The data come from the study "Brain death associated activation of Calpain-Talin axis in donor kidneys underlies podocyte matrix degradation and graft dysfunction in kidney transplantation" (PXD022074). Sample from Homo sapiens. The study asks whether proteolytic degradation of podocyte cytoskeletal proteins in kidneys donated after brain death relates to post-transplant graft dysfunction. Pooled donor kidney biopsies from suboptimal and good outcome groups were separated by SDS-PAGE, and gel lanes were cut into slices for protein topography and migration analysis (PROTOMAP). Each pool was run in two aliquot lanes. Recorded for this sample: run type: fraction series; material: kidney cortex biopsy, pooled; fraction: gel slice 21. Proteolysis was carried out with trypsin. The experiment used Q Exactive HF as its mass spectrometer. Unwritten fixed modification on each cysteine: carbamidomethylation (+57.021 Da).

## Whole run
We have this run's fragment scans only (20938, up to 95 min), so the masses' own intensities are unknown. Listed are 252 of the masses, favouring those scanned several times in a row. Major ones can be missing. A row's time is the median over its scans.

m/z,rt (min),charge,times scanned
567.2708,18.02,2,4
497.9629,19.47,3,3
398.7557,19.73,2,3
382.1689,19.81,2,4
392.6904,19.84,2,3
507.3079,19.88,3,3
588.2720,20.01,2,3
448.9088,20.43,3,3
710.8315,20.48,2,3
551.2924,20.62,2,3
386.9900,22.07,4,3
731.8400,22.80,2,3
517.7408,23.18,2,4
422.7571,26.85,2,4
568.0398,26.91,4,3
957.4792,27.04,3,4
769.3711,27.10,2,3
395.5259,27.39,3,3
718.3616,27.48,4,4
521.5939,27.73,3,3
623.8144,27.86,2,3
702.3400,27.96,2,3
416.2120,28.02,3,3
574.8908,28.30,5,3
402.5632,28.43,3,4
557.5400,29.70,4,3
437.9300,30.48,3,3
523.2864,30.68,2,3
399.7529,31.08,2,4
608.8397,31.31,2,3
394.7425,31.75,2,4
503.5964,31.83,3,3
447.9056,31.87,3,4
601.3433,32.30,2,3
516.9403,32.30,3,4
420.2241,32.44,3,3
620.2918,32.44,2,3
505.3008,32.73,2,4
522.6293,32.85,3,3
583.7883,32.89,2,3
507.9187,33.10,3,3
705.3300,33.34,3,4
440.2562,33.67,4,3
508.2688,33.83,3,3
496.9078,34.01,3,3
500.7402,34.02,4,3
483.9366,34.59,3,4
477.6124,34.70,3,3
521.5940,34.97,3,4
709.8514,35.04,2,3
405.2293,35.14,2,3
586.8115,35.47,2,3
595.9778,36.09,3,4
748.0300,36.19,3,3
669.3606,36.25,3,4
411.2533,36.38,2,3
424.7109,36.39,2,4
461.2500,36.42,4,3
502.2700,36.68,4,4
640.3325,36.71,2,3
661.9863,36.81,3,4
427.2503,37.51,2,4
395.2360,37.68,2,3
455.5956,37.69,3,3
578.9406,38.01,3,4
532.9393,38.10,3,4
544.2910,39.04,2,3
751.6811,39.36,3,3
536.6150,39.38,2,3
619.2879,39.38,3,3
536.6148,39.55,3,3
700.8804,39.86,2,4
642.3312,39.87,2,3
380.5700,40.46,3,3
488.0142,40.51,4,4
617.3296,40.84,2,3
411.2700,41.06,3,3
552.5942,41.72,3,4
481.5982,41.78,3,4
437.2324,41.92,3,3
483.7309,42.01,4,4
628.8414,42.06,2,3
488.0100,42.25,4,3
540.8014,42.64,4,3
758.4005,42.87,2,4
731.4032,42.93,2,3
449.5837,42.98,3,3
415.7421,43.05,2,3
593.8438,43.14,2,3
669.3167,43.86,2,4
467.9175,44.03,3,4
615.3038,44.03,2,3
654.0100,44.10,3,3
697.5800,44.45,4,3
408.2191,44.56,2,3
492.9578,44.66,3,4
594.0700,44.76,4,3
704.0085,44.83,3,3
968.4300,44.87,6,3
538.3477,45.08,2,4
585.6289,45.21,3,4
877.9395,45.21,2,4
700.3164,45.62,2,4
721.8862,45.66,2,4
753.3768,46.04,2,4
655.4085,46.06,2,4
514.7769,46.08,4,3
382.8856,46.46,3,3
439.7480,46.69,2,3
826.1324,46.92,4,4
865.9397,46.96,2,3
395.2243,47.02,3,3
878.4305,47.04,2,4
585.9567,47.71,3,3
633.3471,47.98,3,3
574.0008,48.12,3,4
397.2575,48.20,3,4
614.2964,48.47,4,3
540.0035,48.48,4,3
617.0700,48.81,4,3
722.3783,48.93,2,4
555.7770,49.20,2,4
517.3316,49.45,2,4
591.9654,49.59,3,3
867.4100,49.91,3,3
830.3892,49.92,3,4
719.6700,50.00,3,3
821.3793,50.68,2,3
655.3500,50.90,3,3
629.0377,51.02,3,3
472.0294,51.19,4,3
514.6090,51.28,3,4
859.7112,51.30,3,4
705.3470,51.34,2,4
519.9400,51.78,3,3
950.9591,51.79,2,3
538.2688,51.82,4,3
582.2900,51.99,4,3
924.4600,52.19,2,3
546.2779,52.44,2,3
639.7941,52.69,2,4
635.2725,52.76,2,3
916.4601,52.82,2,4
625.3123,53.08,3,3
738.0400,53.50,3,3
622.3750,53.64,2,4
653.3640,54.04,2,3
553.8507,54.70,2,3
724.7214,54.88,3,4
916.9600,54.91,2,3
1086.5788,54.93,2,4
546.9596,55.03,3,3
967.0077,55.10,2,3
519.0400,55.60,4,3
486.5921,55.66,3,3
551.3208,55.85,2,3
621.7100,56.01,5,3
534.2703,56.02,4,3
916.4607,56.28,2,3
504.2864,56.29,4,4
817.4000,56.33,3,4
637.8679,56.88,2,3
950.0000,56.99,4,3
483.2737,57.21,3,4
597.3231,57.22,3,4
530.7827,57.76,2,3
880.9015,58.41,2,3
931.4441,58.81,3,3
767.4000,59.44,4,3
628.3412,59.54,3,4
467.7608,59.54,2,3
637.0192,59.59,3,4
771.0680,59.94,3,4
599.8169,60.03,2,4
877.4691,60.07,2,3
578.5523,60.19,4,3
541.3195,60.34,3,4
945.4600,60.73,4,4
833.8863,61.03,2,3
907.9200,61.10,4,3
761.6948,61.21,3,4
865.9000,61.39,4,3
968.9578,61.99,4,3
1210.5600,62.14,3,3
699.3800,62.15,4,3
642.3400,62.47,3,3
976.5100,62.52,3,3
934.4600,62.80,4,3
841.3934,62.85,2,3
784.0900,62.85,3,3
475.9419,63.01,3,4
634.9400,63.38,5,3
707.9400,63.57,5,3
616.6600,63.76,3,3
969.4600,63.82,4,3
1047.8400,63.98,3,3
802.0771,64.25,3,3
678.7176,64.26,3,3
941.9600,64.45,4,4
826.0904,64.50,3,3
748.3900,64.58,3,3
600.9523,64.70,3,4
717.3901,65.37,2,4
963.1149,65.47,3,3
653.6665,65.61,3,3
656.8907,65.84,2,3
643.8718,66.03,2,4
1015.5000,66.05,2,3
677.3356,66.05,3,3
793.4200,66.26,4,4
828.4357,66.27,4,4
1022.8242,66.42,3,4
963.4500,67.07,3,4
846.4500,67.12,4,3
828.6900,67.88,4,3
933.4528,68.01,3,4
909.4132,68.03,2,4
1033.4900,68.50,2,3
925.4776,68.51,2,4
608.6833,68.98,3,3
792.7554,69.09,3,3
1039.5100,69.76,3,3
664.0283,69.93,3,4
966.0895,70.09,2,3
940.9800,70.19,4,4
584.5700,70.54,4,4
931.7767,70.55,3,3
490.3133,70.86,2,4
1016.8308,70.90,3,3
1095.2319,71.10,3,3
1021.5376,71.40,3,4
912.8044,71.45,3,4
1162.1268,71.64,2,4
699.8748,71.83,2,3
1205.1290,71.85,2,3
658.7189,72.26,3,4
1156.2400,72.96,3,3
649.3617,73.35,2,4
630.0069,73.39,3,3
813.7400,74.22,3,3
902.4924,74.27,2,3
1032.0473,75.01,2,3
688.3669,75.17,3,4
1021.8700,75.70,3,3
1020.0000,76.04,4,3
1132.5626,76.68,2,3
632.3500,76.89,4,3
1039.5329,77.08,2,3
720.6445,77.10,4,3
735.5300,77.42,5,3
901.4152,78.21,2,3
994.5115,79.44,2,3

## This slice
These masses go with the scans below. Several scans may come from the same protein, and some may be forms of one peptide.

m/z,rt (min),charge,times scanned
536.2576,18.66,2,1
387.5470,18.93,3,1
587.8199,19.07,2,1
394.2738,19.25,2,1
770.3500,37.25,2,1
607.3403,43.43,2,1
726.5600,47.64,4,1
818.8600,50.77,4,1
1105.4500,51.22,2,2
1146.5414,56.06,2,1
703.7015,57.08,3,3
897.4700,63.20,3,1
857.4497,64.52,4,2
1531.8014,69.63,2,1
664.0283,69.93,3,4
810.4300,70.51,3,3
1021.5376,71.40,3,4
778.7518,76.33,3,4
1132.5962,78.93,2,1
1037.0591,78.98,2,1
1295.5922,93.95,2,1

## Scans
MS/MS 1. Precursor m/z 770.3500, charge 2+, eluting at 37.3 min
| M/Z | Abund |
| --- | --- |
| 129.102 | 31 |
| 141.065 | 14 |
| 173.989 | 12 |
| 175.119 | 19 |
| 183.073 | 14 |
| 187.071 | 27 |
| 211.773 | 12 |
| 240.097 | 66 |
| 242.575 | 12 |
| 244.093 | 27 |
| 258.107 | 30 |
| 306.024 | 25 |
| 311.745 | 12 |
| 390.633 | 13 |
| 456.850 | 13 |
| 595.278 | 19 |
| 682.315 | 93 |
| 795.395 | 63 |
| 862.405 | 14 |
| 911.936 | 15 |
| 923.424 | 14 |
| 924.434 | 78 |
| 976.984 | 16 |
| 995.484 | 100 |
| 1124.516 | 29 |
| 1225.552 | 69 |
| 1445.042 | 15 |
What it could be:
1. GEGATEAEISMTSTR [99%]
Protein: Protein AMBP (AMBP, P02760)
Annotation: 175.119 y1 +R; 595.278 y5; 682.315 y6 +S; 795.395 y7 +I; 924.434 y8 +E; 995.484 y9 +A; 1124.516 y10 +E; 1225.552 y11 +T; 187.071 b2 +GE; 244.093 b3 +G; 240.097 int. EGA-18; 258.107 int. EGA

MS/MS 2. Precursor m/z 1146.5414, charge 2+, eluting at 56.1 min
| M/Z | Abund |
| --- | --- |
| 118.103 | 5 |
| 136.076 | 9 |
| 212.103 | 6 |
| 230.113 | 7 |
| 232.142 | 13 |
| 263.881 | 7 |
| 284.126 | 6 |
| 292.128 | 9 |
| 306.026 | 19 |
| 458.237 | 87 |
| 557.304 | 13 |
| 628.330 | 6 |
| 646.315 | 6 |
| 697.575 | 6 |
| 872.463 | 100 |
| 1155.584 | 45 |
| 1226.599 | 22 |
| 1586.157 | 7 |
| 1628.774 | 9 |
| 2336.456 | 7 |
What it could be:
1. SAYQTIDSAEAPADPFAVPEGR [90%]
Protein: Type-1 angiotensin II receptor-associated protein (AGTRAP, Q6RW13)
Annotation: 232.142 y2 +GR; 458.237 y4 +PE; 557.304 y5 +V; 628.330 y6 +A; 872.463 y8 +PF; 1155.584 y11 +PAD; 1226.599 y12 +A; 1628.774 y16; 646.315 b6-18; 212.103 int. QT-18; 230.113 int. QT; 284.126 int. PAD; 292.128 int. YQ; 136.076 imm. Y

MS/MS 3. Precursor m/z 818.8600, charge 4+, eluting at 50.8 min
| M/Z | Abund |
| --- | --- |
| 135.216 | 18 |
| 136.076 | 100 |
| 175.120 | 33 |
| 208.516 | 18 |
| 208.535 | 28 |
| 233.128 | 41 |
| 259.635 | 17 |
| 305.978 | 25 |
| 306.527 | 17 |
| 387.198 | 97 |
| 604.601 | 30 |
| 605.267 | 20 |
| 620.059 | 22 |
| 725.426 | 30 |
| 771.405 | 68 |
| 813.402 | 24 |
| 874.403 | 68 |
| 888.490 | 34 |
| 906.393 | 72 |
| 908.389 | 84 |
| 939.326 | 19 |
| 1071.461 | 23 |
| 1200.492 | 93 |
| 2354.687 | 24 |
What it could be:
1. YNMRVEDYEPYPDDGM(+15.99)GYGDYPKLPDR isolated at M+1 [90%]
Protein: NADH dehydrogenase [ubiquinone] 1 beta subcomplex subunit 8, mitochondrial (NDUFB8, O95169)
Annotation: 175.120 y1 +R; 387.198 y3 +PD; 725.426 y6 +PKL; 888.490 y7 +Y; 906.393 y16^2; 604.601 y16^3; 908.389 b7; 1071.461 b8 +Y; 1200.492 b9 +E; 136.076 imm. Y

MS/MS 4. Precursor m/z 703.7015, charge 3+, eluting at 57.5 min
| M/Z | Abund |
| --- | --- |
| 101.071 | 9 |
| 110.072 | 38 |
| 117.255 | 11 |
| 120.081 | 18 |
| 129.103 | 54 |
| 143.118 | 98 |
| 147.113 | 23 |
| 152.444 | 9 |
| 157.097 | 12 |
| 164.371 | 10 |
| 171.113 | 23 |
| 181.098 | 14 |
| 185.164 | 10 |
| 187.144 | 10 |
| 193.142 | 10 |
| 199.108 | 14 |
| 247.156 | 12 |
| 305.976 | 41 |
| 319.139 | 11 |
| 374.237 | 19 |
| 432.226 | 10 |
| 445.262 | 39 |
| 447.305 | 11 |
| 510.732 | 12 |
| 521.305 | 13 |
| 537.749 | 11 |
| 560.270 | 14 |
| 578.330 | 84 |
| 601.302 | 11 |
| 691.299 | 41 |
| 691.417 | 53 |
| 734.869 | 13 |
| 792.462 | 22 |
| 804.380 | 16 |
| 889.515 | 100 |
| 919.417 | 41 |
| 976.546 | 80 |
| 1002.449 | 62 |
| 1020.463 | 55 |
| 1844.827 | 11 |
What it could be:
1. KFNGEDIDTISPTLGFNIK [99%]
Protein: ADP-ribosylation factor-like protein 2 (ARL2, P36404)
Annotation: 147.113 y1 +K; 374.237 y3 +NI; 521.305 y4 +F; 578.330 y5 +G; 691.417 y6 +L; 792.462 y7 +T; 889.515 y8 +P; 445.262 y8^2; 976.546 y9 +S; 691.299 b6; 919.417 b8 +ID; 1020.463 b9 +T; 510.732 b9^2; 129.103 y1-18; 1002.449 b9-18; 143.118 int. LG-28; 171.113 int. LG; 181.098 int. PT-18; 199.108 int. PT; 319.139 int. FNG; 432.226 int. LGFN; 120.081 imm. F

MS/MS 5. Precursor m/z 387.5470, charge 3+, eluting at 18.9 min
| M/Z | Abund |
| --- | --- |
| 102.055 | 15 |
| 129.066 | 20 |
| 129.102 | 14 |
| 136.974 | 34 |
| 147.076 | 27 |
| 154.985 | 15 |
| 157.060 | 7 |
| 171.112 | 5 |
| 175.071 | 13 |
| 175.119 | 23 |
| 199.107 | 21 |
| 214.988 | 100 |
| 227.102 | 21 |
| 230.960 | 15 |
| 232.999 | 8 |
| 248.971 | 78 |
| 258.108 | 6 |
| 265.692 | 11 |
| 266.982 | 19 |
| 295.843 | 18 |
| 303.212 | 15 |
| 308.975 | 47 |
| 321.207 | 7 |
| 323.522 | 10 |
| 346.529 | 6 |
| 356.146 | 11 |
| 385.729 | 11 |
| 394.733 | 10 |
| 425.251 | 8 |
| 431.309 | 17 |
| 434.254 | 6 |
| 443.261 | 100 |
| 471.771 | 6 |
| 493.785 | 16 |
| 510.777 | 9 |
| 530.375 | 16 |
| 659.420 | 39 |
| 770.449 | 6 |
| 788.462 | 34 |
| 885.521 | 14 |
What it could be:
1. SSTPEEVKKR [99%]
Protein: Cofilin-1 (CFL1, P23528)
Annotation: 175.119 y1 +R; 303.212 y2 +K; 431.309 y3 +K; 530.375 y4 +V; 265.692 y4^2; 659.420 y5 +E; 788.462 y6 +E; 394.733 y6^2; 885.521 y7 +P; 443.261 y7^2; 295.843 y7^3; 493.785 y8^2 +T; 175.071 b2 +SS; 321.207 y5-18^2; 770.449 y6-18; 385.729 y6-18^2; 434.254 y7-18^2; 157.060 b2-18; 258.108 b3-18; 147.076 a2; 171.112 int. TP-28; 199.107 int. TP; 227.102 int. PE; 356.146 int. PEE; 102.055 imm. E

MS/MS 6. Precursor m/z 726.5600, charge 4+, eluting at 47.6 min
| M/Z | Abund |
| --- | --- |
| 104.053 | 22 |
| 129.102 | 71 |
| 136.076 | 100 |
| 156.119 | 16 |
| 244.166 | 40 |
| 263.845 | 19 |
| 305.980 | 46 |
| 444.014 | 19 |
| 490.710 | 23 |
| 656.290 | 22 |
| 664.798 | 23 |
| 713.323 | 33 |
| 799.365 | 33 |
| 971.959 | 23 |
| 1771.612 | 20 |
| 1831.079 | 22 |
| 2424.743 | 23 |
What it could be:
1. KYNMRVEDYEPYPDDGMGYGDYPK isolated at M+1 [60%]
2. something else [40%]
Protein: NADH dehydrogenase [ubiquinone] 1 beta subcomplex subunit 8, mitochondrial (NDUFB8, O95169), if the peptide is right
Annotation: 244.166 y2 +PK; 799.365 y7; 664.798 b10^2; 713.323 b11^2 +P; 129.102 y1-18; 656.290 b10-17^2; 104.053 imm. M; 136.076 imm. Y

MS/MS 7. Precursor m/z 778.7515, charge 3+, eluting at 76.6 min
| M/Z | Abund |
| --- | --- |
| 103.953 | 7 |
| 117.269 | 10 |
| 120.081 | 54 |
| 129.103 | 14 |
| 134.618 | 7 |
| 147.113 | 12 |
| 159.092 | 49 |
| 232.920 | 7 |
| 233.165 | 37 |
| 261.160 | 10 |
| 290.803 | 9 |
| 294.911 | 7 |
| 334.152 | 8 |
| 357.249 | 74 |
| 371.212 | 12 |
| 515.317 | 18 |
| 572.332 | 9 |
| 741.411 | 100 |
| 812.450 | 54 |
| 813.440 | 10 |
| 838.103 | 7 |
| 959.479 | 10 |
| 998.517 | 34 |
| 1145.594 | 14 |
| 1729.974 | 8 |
What it could be:
1. ESKKEDLVFIFWAPESAPLK [90%]
Protein: Cofilin-1 (CFL1, P23528) (or a close relative)
Annotation: 147.113 y1 +K; 357.249 y3 +PL; 515.317 y5 +SA; 741.411 y7 +PE; 371.212 y7^2; 812.450 y8 +A; 1145.594 y10 +FW; 129.103 y1-18; 233.165 int. FI-28; 261.160 int. FI; 334.152 int. FW; 120.081 imm. F; 159.092 imm. W

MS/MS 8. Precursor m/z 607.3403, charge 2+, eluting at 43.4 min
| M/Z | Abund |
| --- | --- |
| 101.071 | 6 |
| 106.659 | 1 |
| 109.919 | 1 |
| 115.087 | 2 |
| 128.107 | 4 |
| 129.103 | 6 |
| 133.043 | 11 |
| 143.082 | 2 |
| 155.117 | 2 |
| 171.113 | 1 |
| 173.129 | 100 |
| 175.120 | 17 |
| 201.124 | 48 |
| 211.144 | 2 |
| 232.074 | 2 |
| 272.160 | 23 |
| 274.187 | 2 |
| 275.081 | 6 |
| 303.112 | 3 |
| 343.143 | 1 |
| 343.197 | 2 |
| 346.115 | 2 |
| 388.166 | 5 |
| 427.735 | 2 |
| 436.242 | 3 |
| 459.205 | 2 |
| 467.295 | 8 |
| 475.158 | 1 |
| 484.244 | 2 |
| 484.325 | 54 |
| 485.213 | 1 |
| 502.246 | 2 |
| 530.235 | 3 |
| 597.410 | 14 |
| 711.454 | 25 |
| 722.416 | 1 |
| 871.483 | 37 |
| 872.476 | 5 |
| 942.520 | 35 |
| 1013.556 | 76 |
What it could be:
1. TVAACNLPIVR [99%]
Protein: Protein AMBP (AMBP, P02760)
Annotation: 175.120 y1 +R; 274.187 y2 +V; 484.325 y4 +PI; 597.410 y5 +L; 711.454 y6 +N; 871.483 y7 +C; 436.242 y7^2; 942.520 y8 +A; 1013.556 y9 +A; 201.124 b2 +TV; 272.160 b3 +A; 343.197 b4 +A; 467.295 y4-17; 427.735 y7-17^2; 485.213 b5-18; 173.129 a2; 115.087 int. AA-28; 143.082 int. AA; 171.113 int. VA; 211.144 int. LP; 232.074 int. AC; 275.081 int. CN; 303.112 int. AAC; 346.115 int. ACN; 388.166 int. CNL; 459.205 int. ACNL; 133.043 imm. C(cam)

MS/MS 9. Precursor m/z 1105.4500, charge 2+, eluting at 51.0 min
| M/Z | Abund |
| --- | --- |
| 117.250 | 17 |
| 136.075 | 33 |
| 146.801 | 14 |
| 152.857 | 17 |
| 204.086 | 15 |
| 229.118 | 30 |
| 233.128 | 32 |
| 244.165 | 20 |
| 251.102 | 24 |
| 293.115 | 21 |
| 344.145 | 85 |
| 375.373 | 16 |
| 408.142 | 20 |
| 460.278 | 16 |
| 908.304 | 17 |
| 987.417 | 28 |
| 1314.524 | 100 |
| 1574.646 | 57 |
What it could be:
1. VEDYEPYPDDGMGYGDYPK [90%]
Protein: NADH dehydrogenase [ubiquinone] 1 beta subcomplex subunit 8, mitochondrial (NDUFB8, O95169)
Annotation: 244.165 y2 +PK; 987.417 y9; 1314.524 y12 +PDD; 1574.646 y14 +PY; 229.118 b2 +VE; 344.145 b3 +D; 293.115 int. YE; 408.142 int. EDY; 136.075 imm. Y

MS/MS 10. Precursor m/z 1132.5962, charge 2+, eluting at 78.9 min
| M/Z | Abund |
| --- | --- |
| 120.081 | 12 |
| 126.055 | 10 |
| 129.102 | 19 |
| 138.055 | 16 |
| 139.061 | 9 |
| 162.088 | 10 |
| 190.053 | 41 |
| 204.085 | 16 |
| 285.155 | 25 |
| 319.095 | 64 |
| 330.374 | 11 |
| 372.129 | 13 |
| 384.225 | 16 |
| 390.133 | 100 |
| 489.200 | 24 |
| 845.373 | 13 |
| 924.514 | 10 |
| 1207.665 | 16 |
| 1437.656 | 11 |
What it could be:
1. (+42.01)-M(+15.99)EAVLNELVSVEDLLKFEK [90%]
Protein: Mitochondrial fission 1 protein (FIS1, Q9Y3D6)
Annotation: 1207.665 y10; 190.053 b1 +(+42.01)-M(+15.99); 319.095 b2 +E; 390.133 b3 +A; 489.200 b4 +V; 845.373 b7 +LNE; 129.102 y1-18; 372.129 b3-18; 120.081 imm. F

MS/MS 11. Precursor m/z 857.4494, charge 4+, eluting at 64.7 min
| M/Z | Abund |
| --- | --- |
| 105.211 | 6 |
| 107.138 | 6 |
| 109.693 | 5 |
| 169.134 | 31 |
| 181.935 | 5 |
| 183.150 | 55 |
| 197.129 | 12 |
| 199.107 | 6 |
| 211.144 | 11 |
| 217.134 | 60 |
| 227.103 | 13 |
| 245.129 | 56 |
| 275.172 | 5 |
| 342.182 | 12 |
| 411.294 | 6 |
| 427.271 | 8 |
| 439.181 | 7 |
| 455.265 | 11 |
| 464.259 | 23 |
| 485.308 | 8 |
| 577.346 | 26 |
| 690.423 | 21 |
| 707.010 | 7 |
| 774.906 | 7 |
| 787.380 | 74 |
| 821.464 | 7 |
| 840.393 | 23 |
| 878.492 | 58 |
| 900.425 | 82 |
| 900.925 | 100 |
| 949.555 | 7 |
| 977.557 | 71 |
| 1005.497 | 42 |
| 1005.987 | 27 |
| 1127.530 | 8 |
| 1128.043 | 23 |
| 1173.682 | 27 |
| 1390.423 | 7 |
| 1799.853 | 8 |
What it could be:
1. AVVHGILMGVPVPFPIPEPDGCKSGINCPIQK [90%]
Protein: NPC intracellular cholesterol transporter 2 (NPC2, P61916)
Annotation: 275.172 y2 +QK; 485.308 y4 +PI; 787.380 y14^2; 1799.853 y16 +PE; 900.425 y16^2; 1005.497 y18^2 +PI; 464.259 b5; 577.346 b6 +I; 690.423 b7 +L; 821.464 b8 +M; 878.492 b9 +G; 977.557 b10 +V; 1173.682 b12 +PV; 169.134 int. VP-28; 183.150 int. PI-28; 197.129 int. VP; 199.107 int. PE-28; 211.144 int. PI; 217.134 int. PF-28; 227.103 int. PE; 245.129 int. PF; 342.182 int. PFP; 439.181 int. PEPD; 455.265 int. PFPI; 900.925 y16^2 iso1

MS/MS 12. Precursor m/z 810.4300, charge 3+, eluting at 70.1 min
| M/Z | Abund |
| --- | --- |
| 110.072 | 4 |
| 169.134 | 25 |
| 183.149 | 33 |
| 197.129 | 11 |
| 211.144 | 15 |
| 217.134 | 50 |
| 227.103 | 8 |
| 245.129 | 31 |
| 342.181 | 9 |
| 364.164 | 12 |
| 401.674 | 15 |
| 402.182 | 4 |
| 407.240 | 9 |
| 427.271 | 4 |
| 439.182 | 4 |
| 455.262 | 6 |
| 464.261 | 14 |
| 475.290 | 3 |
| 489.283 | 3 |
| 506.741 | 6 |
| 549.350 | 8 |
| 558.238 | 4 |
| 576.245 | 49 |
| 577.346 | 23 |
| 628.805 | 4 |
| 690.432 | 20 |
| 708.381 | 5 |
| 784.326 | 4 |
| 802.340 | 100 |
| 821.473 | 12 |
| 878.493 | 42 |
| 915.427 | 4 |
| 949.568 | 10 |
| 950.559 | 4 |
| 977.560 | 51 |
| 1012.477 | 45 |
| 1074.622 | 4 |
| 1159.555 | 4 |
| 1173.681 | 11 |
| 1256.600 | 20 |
Relative to scan 11, the neutral mass is about 997.50 Da lighter. The peaks in common include that scan's b5, b6, b7, b8, b9, b10 and b12. Moved by the same mass, divided by the ion's charge: that scan's y16 to 802.340 (y7 here), y16^2 to 401.674 (y7^2 here), y18^2 to 506.741 (y9^2 here).
What it could be:
1. AVVHGILMGVPVPFPIPEPDGCK [99%]
Protein: NPC intracellular cholesterol transporter 2 (NPC2, P61916)
Annotation: 364.164 y3 +GCK; 576.245 y5 +PD; 802.340 y7 +PE; 401.674 y7^2; 915.427 y8 +I; 1012.477 y9 +P; 506.741 y9^2; 1159.555 y10 +F; 1256.600 y11 +P; 628.805 y11^2; 407.240 b4; 464.261 b5 +G; 577.346 b6 +I; 690.432 b7 +L; 821.473 b8 +M; 878.493 b9 +G; 977.560 b10 +V; 489.283 b10^2; 1074.622 b11 +P; 1173.681 b12 +V; 558.238 y5-18; 784.326 y7-18; 549.350 a6; 949.568 a10; 169.134 int. VP-28; 183.149 int. PI-28; 197.129 int. VP; 211.144 int. PI; 217.134 int. PF-28; 227.103 int. PE; 245.129 int. PF; 342.181 int. PFP; 439.182 int. PEPD; 455.262 int. PFPI; 110.072 imm. H

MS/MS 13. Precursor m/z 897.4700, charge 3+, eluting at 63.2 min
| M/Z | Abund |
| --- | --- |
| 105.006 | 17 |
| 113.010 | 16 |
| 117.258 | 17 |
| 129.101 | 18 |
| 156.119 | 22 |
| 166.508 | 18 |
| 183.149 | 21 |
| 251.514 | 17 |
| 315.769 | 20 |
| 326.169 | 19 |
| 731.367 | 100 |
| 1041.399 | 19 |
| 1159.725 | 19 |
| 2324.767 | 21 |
What it could be:
1. KQITMEELVRSQVMDEATALQLR isolated at M+1 [45%]
2. KQITMEELVRSQ(+0.98)VMDEATALQLR [5%]
3. KQITMEELVRSQVMDEATALQ(+0.98)LR [5%]
4. something else [45%]
Protein: Plectin (PLEC, Q15149), if the peptide is right
Annotation (best match): 731.367 b6

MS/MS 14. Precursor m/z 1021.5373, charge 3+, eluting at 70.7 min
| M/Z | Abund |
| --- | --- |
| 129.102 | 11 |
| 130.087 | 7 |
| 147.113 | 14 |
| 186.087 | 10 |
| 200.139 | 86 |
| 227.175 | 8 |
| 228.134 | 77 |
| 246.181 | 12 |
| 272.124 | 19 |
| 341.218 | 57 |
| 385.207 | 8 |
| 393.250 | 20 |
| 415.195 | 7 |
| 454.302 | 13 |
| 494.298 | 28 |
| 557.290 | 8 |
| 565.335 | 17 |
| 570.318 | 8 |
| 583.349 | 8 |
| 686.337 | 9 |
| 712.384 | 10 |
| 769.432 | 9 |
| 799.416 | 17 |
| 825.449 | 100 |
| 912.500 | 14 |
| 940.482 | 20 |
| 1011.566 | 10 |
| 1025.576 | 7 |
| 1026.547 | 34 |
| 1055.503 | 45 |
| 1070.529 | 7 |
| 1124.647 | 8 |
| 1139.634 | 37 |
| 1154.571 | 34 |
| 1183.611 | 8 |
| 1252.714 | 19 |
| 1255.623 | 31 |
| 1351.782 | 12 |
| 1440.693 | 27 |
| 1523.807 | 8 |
What it could be:
1. NIILEEGKEILVGDVGQTVDDPYATFVK [99%]
Protein: Cofilin-1 (CFL1, P23528)
Annotation: 147.113 y1 +K; 246.181 y2 +V; 393.250 y3 +F; 494.298 y4 +T; 565.335 y5 +A; 825.449 y7 +PY; 940.482 y8 +D; 1055.503 y9 +D; 1154.571 y10 +V; 1255.623 y11 +T; 1440.693 y13 +GQ; 228.134 b2 +NI; 341.218 b3 +I; 454.302 b4 +L; 583.349 b5 +E; 712.384 b6 +E; 1026.547 b9 +GKE; 1139.634 b10 +I; 570.318 b10^2; 1252.714 b11 +L; 1351.782 b12 +V; 129.102 y1-18; 130.087 y1-17; 200.139 a2; 186.087 int. GQ; 227.175 int. II; 272.124 int. VGD; 385.207 int. LVGD

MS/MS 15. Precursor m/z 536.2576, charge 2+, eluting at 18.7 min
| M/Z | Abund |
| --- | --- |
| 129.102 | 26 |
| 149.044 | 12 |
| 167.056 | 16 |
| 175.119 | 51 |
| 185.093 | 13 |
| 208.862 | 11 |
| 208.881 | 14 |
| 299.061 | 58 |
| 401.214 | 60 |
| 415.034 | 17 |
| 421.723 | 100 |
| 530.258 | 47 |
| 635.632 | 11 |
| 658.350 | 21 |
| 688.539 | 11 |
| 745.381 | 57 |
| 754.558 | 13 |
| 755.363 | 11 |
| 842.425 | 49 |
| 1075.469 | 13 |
What it could be:
1. GGDPSKEPER [99%]
Protein: NADH dehydrogenase [ubiquinone] 1 beta subcomplex subunit 8, mitochondrial (NDUFB8, O95169)
Annotation: 175.119 y1 +R; 401.214 y3 +PE; 530.258 y4 +E; 658.350 y5 +K; 745.381 y6 +S; 842.425 y7 +P; 421.723 y7^2; 185.093 int. PS

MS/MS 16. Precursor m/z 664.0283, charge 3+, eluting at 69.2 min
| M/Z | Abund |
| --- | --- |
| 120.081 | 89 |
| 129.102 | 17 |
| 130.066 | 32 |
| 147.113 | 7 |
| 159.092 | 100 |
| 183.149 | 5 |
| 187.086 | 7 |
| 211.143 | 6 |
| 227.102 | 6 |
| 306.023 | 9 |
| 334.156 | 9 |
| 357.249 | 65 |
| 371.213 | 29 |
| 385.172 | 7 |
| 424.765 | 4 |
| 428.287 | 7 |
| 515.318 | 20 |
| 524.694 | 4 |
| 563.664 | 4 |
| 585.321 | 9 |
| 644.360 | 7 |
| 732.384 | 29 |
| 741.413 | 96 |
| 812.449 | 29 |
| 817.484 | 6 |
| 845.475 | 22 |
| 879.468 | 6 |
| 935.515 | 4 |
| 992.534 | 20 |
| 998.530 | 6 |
Against scan 7, the neutral mass is about 344.17 Da lighter. Recurring here: that scan's y1, y3, y5, y7, y7^2 and y8.
What it could be:
1. KEDLVFIFWAPESAPLK [99%]
Protein: Cofilin-1 (CFL1, P23528) (or a close relative)
Annotation: 147.113 y1 +K; 357.249 y3 +PL; 428.287 y4 +A; 515.318 y5 +S; 644.360 y6 +E; 741.413 y7 +P; 371.213 y7^2; 812.449 y8 +A; 998.530 y9 +W; 187.086 b3^2 +KED; 585.321 b5 +LV; 732.384 b6 +F; 845.475 b7 +I; 992.534 b8 +F; 129.102 y1-18; 817.484 a7; 183.149 int. PL-28; 211.143 int. PL; 227.102 int. PE; 334.156 int. FW; 385.172 int. APES; 120.081 imm. F; 159.092 imm. W

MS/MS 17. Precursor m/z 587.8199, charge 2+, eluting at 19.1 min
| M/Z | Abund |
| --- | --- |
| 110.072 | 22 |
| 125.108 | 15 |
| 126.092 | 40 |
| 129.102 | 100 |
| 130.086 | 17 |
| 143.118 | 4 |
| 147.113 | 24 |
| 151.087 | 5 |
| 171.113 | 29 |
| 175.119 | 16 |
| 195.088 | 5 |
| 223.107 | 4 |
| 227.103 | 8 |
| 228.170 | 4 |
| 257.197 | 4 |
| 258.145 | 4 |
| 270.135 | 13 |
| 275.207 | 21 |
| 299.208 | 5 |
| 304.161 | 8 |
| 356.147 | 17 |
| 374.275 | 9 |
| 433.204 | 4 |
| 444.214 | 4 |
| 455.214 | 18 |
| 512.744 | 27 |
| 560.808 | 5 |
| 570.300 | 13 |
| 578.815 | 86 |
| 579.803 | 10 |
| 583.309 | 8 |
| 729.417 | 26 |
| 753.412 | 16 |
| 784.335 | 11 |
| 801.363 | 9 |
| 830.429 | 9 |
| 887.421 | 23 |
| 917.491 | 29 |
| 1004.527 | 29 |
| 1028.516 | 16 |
What it could be:
1. (+42.01)-KSSTPEEVKK [90%]
Protein: Cofilin-1 (CFL1, P23528)
Annotation: 147.113 y1 +K; 275.207 y2 +K; 374.275 y3 +V; 729.417 y6 +PEE; 917.491 y8 +ST; 1004.527 y9 +S; 171.113 b1 +(+42.01)-K; 258.145 b2 +S; 801.363 b7; 1028.516 b9 +VK; 129.102 y1-18; 130.086 y1-17; 257.197 y2-18; 784.335 b7-17; 143.118 a1; 578.815 prec-18^2; 227.103 int. PE; 228.170 int. VK; 356.147 int. PEE; 455.214 int. PEEV; 583.309 int. PEEVK

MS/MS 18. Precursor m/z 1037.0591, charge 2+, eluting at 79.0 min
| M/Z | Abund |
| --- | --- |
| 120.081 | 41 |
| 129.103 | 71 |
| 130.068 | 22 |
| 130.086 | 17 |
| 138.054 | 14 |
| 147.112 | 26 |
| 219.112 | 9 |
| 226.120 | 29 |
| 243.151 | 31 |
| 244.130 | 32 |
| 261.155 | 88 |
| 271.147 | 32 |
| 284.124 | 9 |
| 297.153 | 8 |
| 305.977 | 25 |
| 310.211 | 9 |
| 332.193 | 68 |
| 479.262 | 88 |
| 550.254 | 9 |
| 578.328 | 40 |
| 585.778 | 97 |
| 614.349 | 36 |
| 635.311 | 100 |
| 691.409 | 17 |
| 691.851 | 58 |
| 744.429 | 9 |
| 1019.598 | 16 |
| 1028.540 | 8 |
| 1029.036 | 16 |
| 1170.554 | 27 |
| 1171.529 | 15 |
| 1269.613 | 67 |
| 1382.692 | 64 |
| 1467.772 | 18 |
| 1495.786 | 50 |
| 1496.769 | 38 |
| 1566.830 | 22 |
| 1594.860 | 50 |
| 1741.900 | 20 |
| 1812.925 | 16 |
What it could be:
1. (+26.02)-MLAEDELRDAVLLVFANK [45%]
2. something else [55%]
Protein: ADP-ribosylation factor 1 (ARF1, P84077) (or a close relative), if the peptide is right
Annotation: 147.112 y1 +K; 261.155 y2 +N; 332.193 y3 +A; 479.262 y4 +F; 578.328 y5 +V; 691.409 y6 +L; 744.429 y13^2; 271.147 b2 +(+26.02)-ML; 550.254 b9^2; 1170.554 b10 +A; 585.778 b10^2; 1269.613 b11 +V; 635.311 b11^2; 1382.692 b12 +L; 691.851 b12^2; 1495.786 b13 +L; 1594.860 b14 +V; 1741.900 b15 +F; 1812.925 b16 +A; 129.103 y1-18; 130.086 y1-17; 244.130 y2-17; 130.068 a1; 243.151 a2; 1028.540 prec-17^2; 219.112 int. FA; 120.081 imm. F; 1029.036 prec-17^2 iso1

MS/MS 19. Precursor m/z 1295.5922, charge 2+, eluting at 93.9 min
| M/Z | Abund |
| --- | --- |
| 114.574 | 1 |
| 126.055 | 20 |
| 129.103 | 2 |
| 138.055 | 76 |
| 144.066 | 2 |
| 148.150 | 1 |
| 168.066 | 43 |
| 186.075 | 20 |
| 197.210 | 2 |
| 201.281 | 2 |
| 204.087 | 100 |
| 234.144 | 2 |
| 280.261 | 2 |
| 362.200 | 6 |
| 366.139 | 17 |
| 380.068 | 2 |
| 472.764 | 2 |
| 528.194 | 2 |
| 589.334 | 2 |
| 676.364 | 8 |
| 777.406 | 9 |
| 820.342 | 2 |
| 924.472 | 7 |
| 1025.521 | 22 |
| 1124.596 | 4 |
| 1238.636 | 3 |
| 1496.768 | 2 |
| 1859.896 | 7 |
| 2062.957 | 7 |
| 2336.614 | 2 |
What it could be:
1. GQSYSVN(+730.26)VTFTSNIQSK [90%]
Protein: NPC intracellular cholesterol transporter 2 (NPC2, P61916)
Annotation: 234.144 y2 +SK; 362.200 y3 +Q; 589.334 y5 +NI; 676.364 y6 +S; 777.406 y7 +T; 924.472 y8 +F; 1025.521 y9 +T; 1124.596 y10 +V; 1238.636 y11 +N; 129.103 y1-18; 138.055 HexNAc fragment; 144.066 HexNAc fragment; 168.066 HexNAc-2H2O; 186.075 HexNAc-H2O; 204.087 HexNAc; 366.139 HexHexNAc; 528.194 Hex2HexNAc; 1859.896 Y0; 2062.957 Y1

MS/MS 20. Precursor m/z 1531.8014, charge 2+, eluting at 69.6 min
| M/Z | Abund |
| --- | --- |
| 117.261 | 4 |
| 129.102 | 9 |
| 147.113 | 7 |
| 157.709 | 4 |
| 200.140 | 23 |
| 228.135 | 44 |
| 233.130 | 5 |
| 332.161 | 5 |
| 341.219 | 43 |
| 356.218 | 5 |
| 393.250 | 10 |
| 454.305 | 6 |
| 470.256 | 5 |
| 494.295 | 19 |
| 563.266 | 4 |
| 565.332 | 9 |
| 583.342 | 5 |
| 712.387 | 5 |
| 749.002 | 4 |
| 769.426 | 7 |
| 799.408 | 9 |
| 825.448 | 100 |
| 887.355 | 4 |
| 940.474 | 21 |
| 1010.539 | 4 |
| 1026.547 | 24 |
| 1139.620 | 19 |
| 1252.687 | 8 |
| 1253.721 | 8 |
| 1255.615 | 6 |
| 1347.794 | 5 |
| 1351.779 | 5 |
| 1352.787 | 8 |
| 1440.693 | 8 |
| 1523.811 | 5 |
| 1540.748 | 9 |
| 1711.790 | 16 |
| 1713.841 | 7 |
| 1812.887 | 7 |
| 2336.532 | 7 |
Same neutral mass as scan 14, in a different charge state. The peaks in common include that scan's y1, y3, y4, y5, y7, y8, y11 and y13.
What it could be:
1. NIILEEGKEILVGDVGQTVDDPYATFVK [99%]
Protein: Cofilin-1 (CFL1, P23528)
Annotation: 147.113 y1 +K; 393.250 y3 +FV; 494.295 y4 +T; 565.332 y5 +A; 825.448 y7 +PY; 940.474 y8 +D; 1255.615 y11 +TVD; 1440.693 y13 +GQ; 1711.790 y16 +GDV; 228.135 b2 +NI; 341.219 b3 +I; 454.305 b4 +L; 583.342 b5 +E; 712.387 b6 +E; 1026.547 b9 +GKE; 1139.620 b10 +I; 1351.779 b12 +LV; 1523.811 b14 +GD; 129.102 y1-18; 200.140 a2; 332.161 int. PYA; 356.218 int. ILE

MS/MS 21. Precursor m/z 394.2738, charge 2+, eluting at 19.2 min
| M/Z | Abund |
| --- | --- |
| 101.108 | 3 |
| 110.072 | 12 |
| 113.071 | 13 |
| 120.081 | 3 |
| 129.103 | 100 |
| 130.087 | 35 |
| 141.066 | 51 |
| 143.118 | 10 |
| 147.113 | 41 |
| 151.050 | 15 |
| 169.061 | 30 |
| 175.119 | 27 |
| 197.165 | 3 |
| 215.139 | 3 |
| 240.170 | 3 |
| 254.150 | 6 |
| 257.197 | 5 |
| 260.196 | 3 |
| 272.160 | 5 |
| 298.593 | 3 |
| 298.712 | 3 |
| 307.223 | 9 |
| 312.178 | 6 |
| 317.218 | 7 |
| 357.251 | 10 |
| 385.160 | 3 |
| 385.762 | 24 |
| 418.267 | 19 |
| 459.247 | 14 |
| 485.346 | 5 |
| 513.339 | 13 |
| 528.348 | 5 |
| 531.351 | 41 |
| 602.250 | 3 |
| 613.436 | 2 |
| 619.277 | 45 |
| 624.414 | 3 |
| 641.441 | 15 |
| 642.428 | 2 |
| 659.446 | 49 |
What it could be:
1. KKLTGIK [99%]
Protein: Cofilin-1 (CFL1, P23528)
Annotation: 147.113 y1 +K; 260.196 y2 +I; 317.218 y3 +G; 418.267 y4 +T; 531.351 y5 +L; 659.446 y6 +K; 257.197 b2 +KK; 528.348 b5 +LTG; 641.441 b6 +I; 129.103 y1-18; 130.087 y1-17; 513.339 y5-18; 642.428 y6-17; 240.170 b2-17; 624.414 b6-17; 101.108 a1; 613.436 a6; 385.762 prec-17^2; 215.139 int. LT; 254.150 int. LTG-18; 272.160 int. LTG

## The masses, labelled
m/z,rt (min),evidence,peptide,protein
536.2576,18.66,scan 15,GGDPSKEPER,NDUFB8
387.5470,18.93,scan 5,SSTPEEVKKR,CFL1
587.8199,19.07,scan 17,(+42.01)-KSSTPEEVKK,CFL1
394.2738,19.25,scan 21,KKLTGIK,CFL1
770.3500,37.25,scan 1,GEGATEAEISMTSTR,AMBP
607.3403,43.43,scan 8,TVAACNLPIVR,AMBP
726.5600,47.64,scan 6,KYNMRVEDYEPYPDDGMGYGDYPK isolated at M+1 (uncertain),"NDUFB8, if the peptide is right"
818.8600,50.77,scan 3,YNMRVEDYEPYPDDGM(+15.99)GYGDYPKLPDR isolated at M+1,NDUFB8
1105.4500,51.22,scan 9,VEDYEPYPDDGMGYGDYPK,NDUFB8
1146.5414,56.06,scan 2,SAYQTIDSAEAPADPFAVPEGR,AGTRAP
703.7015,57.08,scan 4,KFNGEDIDTISPTLGFNIK,ARL2
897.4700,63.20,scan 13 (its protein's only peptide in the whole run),KQITMEELVRSQVMDEATALQLR isolated at M+1 (only a guess),"PLEC, if the peptide is right (rests on one peptide)"
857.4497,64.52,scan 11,AVVHGILMGVPVPFPIPEPDGCKSGINCPIQK,NPC2
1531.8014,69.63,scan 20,NIILEEGKEILVGDVGQTVDDPYATFVK,CFL1
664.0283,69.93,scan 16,KEDLVFIFWAPESAPLK,CFL1 (or a close relative)
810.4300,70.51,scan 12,AVVHGILMGVPVPFPIPEPDGCK,NPC2
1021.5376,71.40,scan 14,NIILEEGKEILVGDVGQTVDDPYATFVK,CFL1
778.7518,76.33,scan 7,ESKKEDLVFIFWAPESAPLK,CFL1 (or a close relative)
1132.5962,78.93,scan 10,(+42.01)-M(+15.99)EAVLNELVSVEDLLKFEK,FIS1
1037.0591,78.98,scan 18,(+26.02)-MLAEDELRDAVLLVFANK (only a guess),"ARF1 (or a close relative), if the peptide is right"
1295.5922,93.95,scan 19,GQSYSVN(+730.26)VTFTSNIQSK,NPC2

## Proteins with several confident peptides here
- Scans 1 and 8: 2 peptides of Protein AMBP (AMBP, P02760). These scans cover residues 71-85 and 283-293 of its 352 residues.
- Scans 3, 9 and 15: 3 peptides of NADH dehydrogenase [ubiquinone] 1 beta subcomplex subunit 8, mitochondrial (NDUFB8, O95169). These scans cover residues 55-81 and 171-180 of its 186 residues. Scan 6 may belong here too.
- Scans 5, 7, 14, 16, 17, 20 and 21: 6 peptides of Cofilin-1 (CFL1, P23528). These scans cover residues 22-32, 46-73, 93-112 and 126-132 of its 166 residues. 2 of the peptides could also come from a close relative.
- Scans 11, 12 and 19: 3 peptides of NPC intracellular cholesterol transporter 2 (NPC2, P61916). These scans cover residues 52-68 and 72-103 of its 151 residues.